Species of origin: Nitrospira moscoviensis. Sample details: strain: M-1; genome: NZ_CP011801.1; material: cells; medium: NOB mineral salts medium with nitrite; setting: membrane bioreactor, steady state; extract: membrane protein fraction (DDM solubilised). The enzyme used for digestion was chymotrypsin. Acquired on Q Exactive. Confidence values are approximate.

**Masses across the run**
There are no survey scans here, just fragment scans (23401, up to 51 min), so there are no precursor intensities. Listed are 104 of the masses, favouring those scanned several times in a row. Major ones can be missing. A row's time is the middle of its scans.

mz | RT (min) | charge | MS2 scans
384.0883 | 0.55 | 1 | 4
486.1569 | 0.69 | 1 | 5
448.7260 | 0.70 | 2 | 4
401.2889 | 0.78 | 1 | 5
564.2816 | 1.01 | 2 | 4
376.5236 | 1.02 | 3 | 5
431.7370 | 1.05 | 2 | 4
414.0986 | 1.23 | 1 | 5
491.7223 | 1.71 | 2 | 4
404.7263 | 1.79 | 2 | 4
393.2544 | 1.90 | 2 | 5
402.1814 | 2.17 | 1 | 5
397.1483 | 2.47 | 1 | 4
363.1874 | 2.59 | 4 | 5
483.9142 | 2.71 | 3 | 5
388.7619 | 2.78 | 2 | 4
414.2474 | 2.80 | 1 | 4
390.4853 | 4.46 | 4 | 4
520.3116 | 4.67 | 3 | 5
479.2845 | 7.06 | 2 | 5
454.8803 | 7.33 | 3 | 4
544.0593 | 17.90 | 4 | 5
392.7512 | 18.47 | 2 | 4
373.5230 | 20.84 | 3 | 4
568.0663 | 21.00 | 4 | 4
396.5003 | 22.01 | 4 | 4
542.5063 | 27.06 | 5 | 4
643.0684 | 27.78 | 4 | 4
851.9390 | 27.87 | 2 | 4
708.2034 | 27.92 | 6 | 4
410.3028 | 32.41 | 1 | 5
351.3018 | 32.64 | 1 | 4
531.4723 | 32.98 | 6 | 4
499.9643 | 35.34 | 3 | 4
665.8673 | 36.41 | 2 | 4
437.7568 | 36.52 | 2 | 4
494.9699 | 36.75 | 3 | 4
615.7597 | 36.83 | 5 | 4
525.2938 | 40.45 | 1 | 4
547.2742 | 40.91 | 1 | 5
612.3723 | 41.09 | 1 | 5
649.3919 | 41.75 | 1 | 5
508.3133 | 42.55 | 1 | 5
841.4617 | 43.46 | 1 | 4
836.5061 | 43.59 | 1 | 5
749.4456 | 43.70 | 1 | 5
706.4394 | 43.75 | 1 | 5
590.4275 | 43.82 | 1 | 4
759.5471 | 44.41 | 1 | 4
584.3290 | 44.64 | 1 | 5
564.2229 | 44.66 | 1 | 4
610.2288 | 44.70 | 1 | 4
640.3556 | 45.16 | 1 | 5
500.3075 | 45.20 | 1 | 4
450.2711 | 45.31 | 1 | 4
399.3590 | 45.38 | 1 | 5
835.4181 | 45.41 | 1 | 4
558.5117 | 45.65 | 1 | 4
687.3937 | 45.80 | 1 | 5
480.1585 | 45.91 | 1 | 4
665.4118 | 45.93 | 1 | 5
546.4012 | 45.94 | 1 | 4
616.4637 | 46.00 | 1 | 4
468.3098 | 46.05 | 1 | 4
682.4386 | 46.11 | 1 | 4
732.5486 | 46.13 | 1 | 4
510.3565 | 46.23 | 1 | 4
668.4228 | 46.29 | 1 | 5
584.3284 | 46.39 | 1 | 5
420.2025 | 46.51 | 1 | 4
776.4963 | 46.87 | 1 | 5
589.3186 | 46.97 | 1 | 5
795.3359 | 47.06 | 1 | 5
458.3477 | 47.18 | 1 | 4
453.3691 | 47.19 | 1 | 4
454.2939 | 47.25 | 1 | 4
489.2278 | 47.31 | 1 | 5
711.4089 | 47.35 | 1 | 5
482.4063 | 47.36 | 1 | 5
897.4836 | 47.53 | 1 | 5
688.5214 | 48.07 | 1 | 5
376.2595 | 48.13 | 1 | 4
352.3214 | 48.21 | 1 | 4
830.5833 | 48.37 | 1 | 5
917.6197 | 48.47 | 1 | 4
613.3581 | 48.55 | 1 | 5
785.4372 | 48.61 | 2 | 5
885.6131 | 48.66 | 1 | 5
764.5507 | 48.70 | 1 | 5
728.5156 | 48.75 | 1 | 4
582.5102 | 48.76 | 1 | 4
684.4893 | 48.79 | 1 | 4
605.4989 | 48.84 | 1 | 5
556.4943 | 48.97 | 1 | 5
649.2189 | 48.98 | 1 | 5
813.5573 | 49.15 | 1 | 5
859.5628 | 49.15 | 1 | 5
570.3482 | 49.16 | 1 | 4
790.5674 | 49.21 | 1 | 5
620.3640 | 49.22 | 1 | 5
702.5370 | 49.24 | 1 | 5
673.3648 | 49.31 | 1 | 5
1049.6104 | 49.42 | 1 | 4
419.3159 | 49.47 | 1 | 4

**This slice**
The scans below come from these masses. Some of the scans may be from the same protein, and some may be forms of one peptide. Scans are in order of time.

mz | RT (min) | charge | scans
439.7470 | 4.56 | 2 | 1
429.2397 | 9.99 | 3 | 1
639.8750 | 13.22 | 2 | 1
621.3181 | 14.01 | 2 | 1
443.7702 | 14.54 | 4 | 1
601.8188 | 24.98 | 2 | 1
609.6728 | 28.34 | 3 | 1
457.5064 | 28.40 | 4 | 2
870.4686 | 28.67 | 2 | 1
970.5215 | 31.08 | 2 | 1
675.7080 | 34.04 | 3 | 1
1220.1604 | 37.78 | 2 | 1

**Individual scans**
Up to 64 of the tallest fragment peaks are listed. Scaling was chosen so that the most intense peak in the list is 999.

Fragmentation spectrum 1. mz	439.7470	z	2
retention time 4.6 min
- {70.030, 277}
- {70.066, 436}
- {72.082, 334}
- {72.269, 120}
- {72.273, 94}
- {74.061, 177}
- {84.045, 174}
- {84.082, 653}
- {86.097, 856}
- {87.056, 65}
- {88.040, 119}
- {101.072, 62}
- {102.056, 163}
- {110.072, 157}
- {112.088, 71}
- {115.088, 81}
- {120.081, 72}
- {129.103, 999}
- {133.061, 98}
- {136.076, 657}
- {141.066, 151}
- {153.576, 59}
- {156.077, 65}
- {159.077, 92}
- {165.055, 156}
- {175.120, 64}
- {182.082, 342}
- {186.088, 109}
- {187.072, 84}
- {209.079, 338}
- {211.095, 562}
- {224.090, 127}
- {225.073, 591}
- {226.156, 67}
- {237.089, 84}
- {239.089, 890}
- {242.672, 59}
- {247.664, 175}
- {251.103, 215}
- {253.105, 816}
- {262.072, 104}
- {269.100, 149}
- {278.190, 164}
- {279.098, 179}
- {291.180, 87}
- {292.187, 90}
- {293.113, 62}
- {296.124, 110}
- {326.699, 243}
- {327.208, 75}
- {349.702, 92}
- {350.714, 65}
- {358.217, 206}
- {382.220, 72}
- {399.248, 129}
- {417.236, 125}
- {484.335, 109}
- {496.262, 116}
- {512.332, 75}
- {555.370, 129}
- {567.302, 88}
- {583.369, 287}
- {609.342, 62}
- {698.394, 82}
Identified fragments: 182.082: y1, 296.124: y2, 399.248: b4, 512.332: b5, 583.369: b6, 292.187: b6++, 279.098: y2-NH3, 382.220: b4-NH3, 247.664: b5-H2O++, 484.335: a5, 555.370: a6, 84.082: immonium K-NH3, 86.097: immonium L/I, 87.056: immonium N, 112.088: immonium R-NH3, 136.076: immonium Y
Proposed peptide: RGGKLANY - 70%

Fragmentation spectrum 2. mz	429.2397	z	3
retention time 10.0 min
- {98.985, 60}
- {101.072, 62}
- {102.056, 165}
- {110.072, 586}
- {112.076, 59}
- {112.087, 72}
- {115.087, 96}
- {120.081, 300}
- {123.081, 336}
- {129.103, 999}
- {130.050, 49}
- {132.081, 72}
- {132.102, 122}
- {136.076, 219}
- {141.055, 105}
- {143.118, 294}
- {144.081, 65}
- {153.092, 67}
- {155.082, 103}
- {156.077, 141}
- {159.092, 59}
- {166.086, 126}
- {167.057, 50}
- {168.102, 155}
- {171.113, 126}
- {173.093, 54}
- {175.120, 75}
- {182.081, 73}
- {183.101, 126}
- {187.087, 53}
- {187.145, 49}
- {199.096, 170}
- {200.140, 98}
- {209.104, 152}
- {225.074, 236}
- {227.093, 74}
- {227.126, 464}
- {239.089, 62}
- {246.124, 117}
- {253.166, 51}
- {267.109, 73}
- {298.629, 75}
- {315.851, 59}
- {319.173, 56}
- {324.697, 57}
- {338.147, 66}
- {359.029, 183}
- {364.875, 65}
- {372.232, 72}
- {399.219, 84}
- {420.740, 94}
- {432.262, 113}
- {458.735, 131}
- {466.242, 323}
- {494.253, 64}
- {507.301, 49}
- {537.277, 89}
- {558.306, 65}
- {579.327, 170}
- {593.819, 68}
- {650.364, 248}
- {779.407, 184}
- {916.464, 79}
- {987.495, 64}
Identified fragments: 166.086: y1, 466.242: y4, 579.327: y5, 650.364: y6, 779.407: y7, 916.464: y8, 458.735: y8++, 987.495: y9, 494.253: y9++, 558.306: y10++, 593.819: y11++, 171.113: b2, 507.301: b5, 143.118: a2, 338.147: internal-AHE, 102.056: immonium E, 110.072: immonium H, 112.087: immonium R-NH3, 120.081: immonium F
Proposed peptide: VAKAHEALGSRF - 99%

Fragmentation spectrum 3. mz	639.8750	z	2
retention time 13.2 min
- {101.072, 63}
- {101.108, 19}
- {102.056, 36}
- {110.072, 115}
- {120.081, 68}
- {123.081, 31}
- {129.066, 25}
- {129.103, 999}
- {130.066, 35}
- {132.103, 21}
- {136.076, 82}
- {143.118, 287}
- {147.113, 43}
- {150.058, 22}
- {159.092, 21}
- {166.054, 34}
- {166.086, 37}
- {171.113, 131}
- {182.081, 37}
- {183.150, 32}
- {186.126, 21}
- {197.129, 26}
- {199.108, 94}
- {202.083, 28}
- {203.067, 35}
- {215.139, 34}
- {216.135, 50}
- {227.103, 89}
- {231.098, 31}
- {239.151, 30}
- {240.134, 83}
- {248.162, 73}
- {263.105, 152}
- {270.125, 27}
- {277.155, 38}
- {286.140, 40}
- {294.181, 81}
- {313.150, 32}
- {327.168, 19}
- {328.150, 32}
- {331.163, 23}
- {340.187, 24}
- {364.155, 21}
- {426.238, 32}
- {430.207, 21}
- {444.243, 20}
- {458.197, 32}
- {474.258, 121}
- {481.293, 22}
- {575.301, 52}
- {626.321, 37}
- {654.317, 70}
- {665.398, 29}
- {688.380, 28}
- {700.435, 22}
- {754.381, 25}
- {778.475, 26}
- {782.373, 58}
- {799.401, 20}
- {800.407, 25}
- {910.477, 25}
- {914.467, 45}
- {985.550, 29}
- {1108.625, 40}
Identified fragments: 166.086: y1, 294.181: y2, 665.398: y6, 778.475: y7, 1108.625: y10, 171.113: b2, 286.140: b3, 985.550: b10, 277.155: y2-NH3, 143.118: a2, 313.150: internal-DSK-H2O, 331.163: internal-DSK, 444.243: internal-DSKI, 101.108: immonium K, 120.081: immonium F
Proposed peptide: AVDSKIKGSVKF - 85%

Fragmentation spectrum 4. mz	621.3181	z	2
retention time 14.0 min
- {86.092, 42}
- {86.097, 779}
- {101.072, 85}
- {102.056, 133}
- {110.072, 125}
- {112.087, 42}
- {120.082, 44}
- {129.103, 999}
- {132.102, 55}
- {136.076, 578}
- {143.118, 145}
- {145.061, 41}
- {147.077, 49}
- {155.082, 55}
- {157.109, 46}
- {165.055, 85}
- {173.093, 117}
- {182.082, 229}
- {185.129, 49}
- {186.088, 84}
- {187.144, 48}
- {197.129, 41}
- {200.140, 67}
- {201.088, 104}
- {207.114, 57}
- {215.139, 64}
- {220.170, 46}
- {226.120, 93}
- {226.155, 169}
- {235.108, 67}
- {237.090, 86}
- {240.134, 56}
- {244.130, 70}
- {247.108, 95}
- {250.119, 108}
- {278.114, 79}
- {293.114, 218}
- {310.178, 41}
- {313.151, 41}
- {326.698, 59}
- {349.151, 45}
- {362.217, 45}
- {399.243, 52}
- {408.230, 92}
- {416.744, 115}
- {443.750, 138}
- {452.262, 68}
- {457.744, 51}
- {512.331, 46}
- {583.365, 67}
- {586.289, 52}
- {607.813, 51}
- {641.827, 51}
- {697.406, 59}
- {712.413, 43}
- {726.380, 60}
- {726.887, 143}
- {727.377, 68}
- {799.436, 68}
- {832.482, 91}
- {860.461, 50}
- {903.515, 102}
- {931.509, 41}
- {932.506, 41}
Identified fragments: 182.082: y1, 399.243: b4, 512.331: b5, 583.365: b6, 697.406: b7, 860.461: b8, 931.509: b9, 293.114: y2-H2O, 457.744: b9-NH3++, 903.515: a9, 349.151: internal-ANY, 86.097: immonium L/I, 102.056: immonium E, 112.087: immonium R-NH3, 136.076: immonium Y, 932.506: b9 isotope
Proposed peptide: RGGKLANYAEY - 95%

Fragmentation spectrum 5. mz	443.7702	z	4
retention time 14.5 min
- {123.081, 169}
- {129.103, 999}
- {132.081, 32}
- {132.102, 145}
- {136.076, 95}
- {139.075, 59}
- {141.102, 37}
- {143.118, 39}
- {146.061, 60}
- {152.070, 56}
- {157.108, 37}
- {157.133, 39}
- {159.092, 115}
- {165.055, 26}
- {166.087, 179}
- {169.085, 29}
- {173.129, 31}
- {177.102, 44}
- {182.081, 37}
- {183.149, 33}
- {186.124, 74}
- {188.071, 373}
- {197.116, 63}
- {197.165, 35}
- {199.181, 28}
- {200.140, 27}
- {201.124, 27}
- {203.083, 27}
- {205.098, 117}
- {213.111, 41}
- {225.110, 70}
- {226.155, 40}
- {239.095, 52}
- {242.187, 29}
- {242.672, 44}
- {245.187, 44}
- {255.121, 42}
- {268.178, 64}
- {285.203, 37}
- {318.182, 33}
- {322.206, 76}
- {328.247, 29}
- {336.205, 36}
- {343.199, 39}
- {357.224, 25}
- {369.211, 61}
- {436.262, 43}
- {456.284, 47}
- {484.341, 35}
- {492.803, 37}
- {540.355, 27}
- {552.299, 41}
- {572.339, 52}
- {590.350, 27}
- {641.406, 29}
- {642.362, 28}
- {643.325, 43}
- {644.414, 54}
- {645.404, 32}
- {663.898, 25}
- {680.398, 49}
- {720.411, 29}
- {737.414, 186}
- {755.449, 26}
Identified fragments: 205.098: y1, 318.182: y2, 285.203: b2, 484.341: b4, 242.672: b4++, 436.262: b8++, 492.803: b9++, 663.898: b12++, 642.362: y5-H2O, 268.178: b2-NH3, 328.247: a3, 159.092: immonium W
Proposed peptide: RKAKSDGKLKDVKIW - 90%

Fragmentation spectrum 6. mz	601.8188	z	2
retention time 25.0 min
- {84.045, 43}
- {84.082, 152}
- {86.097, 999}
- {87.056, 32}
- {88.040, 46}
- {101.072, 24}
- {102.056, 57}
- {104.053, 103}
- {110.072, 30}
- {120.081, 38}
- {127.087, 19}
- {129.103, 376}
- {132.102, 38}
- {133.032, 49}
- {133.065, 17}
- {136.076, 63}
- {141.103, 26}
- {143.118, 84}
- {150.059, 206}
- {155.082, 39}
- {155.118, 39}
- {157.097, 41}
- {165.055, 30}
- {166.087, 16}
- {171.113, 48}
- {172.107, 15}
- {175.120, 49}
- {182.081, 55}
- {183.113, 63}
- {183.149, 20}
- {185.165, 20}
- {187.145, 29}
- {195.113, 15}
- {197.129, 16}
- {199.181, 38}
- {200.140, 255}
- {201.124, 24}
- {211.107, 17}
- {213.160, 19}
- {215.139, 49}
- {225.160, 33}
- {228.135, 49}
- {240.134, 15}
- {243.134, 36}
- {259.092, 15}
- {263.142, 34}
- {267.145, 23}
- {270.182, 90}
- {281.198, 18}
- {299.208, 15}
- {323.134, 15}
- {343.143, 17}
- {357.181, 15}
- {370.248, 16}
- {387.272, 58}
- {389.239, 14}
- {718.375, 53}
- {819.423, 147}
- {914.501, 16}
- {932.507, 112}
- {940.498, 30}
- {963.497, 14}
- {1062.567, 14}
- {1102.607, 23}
Identified fragments: 150.059: y1, 263.142: y2, 200.140: b2, 299.208: b3, 940.498: b10, 183.113: b2-NH3, 281.198: b3-H2O, 127.087: internal-GP-CO, 143.118: internal-GL-CO, 155.082: internal-GP, 171.113: internal-GL, 185.165: internal-VL-CO, 213.160: internal-VL, 215.139: internal-LE-CO, 243.134: internal-LE, 343.143: internal-GPGM, 84.045: immonium E-H2O, 84.082: immonium K-NH3, 86.097: immonium L/I, 102.056: immonium E, 104.053: immonium M
Proposed peptide: AKVLEGPGMGLM - 50%

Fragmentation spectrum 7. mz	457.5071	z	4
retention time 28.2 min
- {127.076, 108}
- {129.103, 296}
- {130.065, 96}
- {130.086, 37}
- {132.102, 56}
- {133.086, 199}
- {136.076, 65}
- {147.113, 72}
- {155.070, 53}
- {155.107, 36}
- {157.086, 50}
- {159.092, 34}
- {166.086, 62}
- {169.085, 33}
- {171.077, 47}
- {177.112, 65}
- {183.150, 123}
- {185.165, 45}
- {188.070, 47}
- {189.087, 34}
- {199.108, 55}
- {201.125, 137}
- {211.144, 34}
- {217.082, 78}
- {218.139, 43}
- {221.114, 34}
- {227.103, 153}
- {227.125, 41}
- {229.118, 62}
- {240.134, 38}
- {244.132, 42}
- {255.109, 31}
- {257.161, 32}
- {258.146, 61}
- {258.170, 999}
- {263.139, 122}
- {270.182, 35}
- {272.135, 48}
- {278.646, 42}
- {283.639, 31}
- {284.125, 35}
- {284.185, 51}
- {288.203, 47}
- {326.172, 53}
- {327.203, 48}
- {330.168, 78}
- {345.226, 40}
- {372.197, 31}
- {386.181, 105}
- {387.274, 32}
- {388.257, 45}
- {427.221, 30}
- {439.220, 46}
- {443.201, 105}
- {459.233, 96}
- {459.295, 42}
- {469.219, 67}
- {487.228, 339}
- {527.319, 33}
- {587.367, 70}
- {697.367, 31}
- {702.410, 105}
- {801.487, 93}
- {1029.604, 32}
Identified fragments: 147.113: y1, 388.257: y3, 459.295: y4, 702.410: y6, 801.487: y7, 1029.604: y9, 272.135: b2, 386.181: b3, 487.228: b4, 697.367: b6, 129.103: y1-H2O, 130.086: y1-NH3, 257.161: y2-H2O, 258.146: y2-NH3, 255.109: b2-NH3, 469.219: b4-H2O, 283.639: b5-H2O++, 284.125: b5-NH3++, 459.233: a4, 330.168: internal-LTD, 372.197: internal-RNT, 427.221: internal-PLTD
Proposed peptide: DRNTPLTDIVDKALQK - 99%

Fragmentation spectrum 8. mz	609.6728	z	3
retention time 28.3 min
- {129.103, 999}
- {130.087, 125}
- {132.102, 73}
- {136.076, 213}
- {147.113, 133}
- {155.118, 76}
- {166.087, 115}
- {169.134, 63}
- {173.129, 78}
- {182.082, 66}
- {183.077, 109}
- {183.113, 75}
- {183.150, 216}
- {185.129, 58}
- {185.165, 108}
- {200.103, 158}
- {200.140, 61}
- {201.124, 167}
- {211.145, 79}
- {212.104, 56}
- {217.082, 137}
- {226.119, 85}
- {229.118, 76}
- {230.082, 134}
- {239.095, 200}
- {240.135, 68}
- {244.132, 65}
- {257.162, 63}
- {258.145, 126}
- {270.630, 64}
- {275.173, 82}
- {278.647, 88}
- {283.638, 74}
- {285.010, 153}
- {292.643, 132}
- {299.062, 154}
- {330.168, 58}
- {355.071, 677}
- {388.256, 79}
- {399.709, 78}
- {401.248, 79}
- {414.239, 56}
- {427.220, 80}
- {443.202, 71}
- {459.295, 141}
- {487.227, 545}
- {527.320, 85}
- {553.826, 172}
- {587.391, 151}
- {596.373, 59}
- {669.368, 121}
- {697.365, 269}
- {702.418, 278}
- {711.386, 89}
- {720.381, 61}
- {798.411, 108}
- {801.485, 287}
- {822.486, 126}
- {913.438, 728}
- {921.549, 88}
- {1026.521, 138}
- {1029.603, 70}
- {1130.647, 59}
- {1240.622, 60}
The same neutral mass as scan 7, at another charge and at about the same time. Shared peaks include that scan's b4, b6, y1, y3, y4, y6, y7 and y9.
Identified fragments: 147.113: y1, 275.173: y2, 388.256: y3, 459.295: y4, 587.391: y5, 702.418: y6, 801.485: y7, 401.248: y7++, 1029.603: y9, 1130.647: y10, 487.227: b4, 292.643: b5++, 697.365: b6, 798.411: b7, 399.709: b7++, 913.438: b8, 1026.521: b9, 1240.622: b11, 720.381: b13++, 129.103: y1-H2O, 130.087: y1-NH3, 257.162: y2-H2O, 258.145: y2-NH3, 283.638: b5-H2O++, 669.368: a6, 183.150: internal-PL-CO, 185.129: internal-AL, 200.140: internal-KA, 201.124: internal-DI-CO, 211.145: internal-PL, 217.082: internal-TD, 229.118: internal-DI, 330.168: internal-LTD, 414.239: internal-VDKA, 427.220: internal-PLTD
Proposed peptide: DRNTPLTDIVDKALQK - 99%

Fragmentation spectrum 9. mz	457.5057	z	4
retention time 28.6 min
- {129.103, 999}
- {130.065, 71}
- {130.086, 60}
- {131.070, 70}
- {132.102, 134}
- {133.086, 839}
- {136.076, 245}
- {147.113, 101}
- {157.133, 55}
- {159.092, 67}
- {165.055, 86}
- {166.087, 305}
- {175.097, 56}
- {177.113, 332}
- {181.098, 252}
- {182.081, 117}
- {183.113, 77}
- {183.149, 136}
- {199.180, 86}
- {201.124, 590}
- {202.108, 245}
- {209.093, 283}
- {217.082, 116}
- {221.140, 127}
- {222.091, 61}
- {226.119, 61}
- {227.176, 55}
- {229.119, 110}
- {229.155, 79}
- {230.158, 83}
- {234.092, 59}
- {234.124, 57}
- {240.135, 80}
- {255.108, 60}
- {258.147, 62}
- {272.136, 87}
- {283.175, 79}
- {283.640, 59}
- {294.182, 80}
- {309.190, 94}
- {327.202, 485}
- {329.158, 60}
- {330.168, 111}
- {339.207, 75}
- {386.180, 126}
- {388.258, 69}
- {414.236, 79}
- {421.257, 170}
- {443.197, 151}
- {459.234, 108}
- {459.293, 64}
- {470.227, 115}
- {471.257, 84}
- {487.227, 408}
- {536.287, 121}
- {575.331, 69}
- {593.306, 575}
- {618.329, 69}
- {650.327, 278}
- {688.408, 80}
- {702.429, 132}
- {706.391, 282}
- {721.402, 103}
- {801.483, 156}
The same neutral mass as scan 8, at another charge and at about the same time. The peaks in common include that scan's b4, y1, y3, y4 and y7.
Identified fragments: 147.113: y1, 388.258: y3, 459.293: y4, 801.483: y7, 272.136: b2, 386.180: b3, 487.227: b4, 129.103: y1-H2O, 130.086: y1-NH3, 258.147: y2-NH3, 255.108: b2-NH3, 283.640: b5-H2O++, 459.234: a4
Proposed peptide: DRNTPLTDIVDKALQK - 90%

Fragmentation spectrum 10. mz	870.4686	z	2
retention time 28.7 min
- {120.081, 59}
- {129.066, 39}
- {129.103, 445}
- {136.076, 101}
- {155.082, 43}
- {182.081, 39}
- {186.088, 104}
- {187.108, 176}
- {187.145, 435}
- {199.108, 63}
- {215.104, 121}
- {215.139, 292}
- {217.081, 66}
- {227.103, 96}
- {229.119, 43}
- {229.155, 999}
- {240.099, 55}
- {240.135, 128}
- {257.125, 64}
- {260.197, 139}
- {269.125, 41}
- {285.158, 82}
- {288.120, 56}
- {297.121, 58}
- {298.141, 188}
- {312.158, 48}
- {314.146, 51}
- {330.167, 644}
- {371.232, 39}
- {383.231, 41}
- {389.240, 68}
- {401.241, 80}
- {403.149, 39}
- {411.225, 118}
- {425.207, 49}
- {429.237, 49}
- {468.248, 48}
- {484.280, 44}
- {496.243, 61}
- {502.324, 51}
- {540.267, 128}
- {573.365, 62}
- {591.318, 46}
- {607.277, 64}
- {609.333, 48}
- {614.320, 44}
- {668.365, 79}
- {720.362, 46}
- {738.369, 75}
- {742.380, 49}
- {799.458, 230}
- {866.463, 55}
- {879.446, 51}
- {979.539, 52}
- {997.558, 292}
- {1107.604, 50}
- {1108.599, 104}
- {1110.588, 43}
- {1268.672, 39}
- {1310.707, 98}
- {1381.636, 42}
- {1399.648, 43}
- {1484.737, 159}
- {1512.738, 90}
Identified fragments: 260.197: y2, 389.240: y3, 502.324: y4, 573.365: y5, 799.458: y7, 997.558: y9, 1310.707: y12, 215.139: b2, 330.167: b3, 429.237: b4, 614.320: b6, 742.380: b7, 371.232: y3-H2O, 979.539: y9-H2O, 1107.604: y10-H2O, 1108.599: y10-NH3, 312.158: b3-H2O, 411.225: b4-H2O, 468.248: b5-H2O, 187.145: a2, 401.241: a4, 285.158: internal-VGQ, 298.141: internal-PEA, 314.146: internal-GQQ, 425.207: internal-PTPE, 496.243: internal-PTPEA, 540.267: internal-PEALE, 668.365: internal-PEALEK
Proposed peptide: TLDVGQQPTPEALEKL with an M+1 precursor - 99%

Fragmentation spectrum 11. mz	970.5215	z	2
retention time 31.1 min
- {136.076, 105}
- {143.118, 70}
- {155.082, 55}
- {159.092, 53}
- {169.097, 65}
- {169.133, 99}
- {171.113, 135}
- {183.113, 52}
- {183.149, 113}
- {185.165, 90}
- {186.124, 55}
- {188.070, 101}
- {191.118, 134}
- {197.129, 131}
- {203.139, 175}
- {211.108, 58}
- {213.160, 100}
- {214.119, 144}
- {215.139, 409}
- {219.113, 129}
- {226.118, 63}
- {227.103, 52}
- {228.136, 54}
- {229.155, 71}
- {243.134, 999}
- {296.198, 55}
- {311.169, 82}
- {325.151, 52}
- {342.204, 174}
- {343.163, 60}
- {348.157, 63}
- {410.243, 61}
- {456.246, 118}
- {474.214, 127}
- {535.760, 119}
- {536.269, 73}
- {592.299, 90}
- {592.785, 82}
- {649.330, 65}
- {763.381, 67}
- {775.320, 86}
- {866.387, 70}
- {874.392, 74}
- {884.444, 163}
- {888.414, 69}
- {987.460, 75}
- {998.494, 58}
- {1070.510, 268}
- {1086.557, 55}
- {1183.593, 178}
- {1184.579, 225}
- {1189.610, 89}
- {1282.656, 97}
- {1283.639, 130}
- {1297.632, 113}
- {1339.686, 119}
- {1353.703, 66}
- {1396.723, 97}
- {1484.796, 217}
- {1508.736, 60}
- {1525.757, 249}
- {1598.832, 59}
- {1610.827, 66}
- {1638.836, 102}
Identified fragments: 203.139: y2, 1189.610: y11, 1484.796: y14, 1598.832: y15, 243.134: b2, 342.204: b3, 456.246: b4, 1339.686: b12, 1396.723: b13, 1525.757: b14, 763.381: b14++, 1638.836: b15, 536.269: b5-NH3, 1508.736: b14-NH3, 215.139: a2, 296.198: internal-PVV, 325.151: internal-EVN-H2O, 343.163: internal-EVN, 410.243: internal-VNPV
Proposed peptide: LEVNPVVTRESDGELVAL - 99%

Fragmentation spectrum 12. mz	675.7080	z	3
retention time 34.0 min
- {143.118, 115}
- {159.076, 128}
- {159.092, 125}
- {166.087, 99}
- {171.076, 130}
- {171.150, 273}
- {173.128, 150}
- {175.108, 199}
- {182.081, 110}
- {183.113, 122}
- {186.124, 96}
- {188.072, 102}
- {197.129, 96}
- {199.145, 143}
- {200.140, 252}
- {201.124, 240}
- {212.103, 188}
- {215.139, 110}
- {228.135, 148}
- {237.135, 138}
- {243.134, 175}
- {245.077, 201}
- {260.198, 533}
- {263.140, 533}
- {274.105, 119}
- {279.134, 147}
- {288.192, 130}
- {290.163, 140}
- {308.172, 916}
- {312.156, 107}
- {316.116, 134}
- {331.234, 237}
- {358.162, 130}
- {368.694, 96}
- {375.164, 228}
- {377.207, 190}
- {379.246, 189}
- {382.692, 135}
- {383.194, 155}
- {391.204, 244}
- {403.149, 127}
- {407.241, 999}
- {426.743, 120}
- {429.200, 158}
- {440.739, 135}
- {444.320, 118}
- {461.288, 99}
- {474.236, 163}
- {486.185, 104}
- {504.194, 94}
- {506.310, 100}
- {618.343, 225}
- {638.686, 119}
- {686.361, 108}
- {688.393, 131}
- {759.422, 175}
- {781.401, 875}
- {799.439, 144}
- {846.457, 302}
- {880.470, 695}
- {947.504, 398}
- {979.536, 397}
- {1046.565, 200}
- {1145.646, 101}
Identified fragments: 260.198: y2, 331.234: y3, 444.320: y4, 688.393: y6, 759.422: y7, 846.457: y8, 947.504: y9, 1046.565: y10, 1145.646: y11, 308.172: b3, 407.241: b4, 618.343: b6, 781.401: b7, 391.204: b7++, 880.470: b8, 440.739: b8++, 979.536: b9, 290.163: b3-H2O, 382.692: b7-NH3++, 143.118: a2, 379.246: a4, 159.076: internal-SA, 171.150: internal-VV-CO, 173.128: internal-VT-CO, 183.113: internal-VT-H2O, 197.129: internal-VP, 199.145: internal-VV, 200.140: internal-AK, 201.124: internal-VT, 212.103: internal-PN, 215.139: internal-EL-CO, 237.135: internal-HV, 243.134: internal-EL, 245.077: internal-DE, 263.140: internal-YV, 274.105: internal-SAD, 316.116: internal-ADE, 358.162: internal-DEL, 375.164: internal-PNY, 403.149: internal-SADE, 429.200: internal-ADEL, 474.236: internal-VPNY
Proposed peptide: GIHVPNYVVVTSADELAKL - 99%

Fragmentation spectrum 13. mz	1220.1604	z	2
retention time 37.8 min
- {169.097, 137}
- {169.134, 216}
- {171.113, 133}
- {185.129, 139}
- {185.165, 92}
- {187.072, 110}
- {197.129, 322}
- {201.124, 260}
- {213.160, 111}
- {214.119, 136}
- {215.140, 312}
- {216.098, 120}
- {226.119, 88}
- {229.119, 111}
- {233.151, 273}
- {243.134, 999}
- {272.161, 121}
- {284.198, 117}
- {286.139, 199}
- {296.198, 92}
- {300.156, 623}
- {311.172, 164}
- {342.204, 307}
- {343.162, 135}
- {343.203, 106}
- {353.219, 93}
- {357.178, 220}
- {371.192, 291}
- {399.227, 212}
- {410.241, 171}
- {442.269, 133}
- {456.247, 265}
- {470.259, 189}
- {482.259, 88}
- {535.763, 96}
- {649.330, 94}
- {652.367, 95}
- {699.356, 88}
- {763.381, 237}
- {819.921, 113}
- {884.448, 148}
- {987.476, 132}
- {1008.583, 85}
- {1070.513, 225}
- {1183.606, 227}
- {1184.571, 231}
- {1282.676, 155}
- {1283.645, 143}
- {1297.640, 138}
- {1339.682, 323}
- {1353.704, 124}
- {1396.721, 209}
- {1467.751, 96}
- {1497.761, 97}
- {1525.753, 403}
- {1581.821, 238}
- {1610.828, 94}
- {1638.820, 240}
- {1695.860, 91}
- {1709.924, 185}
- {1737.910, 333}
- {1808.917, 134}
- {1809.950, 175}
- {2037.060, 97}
Relative to scan 11, the neutral mass is about 499.28 Da heavier. Recurring here: scan 11's b2, b3, b4, b12, b13, b14, b14++ and b15.
Identified fragments: 233.151: y2, 243.134: b2, 342.204: b3, 456.247: b4, 652.367: b6, 1008.583: b9, 1339.682: b12, 1396.721: b13, 1525.753: b14, 763.381: b14++, 1638.820: b15, 819.921: b15++, 1737.910: b16, 1808.917: b17, 2037.060: b19, 215.140: a2, 1497.761: a14, 272.161: internal-AVT, 284.198: internal-LVA, 286.139: internal-DAV, 296.198: internal-PVV, 300.156: internal-GEL, 311.172: internal-VNP, 343.162: internal-EVN, 371.192: internal-ALDA, 399.227: internal-GELV, 410.241: internal-VNPV
Proposed peptide: LEVNPVVTRESDGELVALDAVTL - 99%

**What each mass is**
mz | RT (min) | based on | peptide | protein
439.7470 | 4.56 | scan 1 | RGGKLANY (uncertain) | aclB, if the peptide is right
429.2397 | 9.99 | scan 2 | VAKAHEALGSRF | aclB
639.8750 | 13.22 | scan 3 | AVDSKIKGSVKF | aclB
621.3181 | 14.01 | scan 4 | RGGKLANYAEY | aclB
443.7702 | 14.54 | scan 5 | RKAKSDGKLKDVKIW | aclB
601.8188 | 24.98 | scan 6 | AKVLEGPGMGLM (only a guess) | aclB, if the peptide is right
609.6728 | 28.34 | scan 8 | DRNTPLTDIVDKALQK | aclB
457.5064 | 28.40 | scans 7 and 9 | DRNTPLTDIVDKALQK | aclB
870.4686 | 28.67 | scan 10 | TLDVGQQPTPEALEKL with an M+1 precursor | aclB
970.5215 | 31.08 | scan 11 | LEVNPVVTRESDGELVAL | aclB
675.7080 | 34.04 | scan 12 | GIHVPNYVVVTSADELAKL | aclB
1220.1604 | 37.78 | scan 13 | LEVNPVVTRESDGELVALDAVTL | aclB

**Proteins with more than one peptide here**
- Scans 2, 3, 4, 5, 7, 8, 9, 10, 11, 12 and 13: 9 peptides of ATP-citrate lyase, beta subunit (aclB, A0A0K2G827). These scans cover residues 17-35, 48-59, 139-154, 187-209, 242-253, 281-291, 340-354 and 383-398 of its 398 residues. Scans 1 and 6 may belong here too.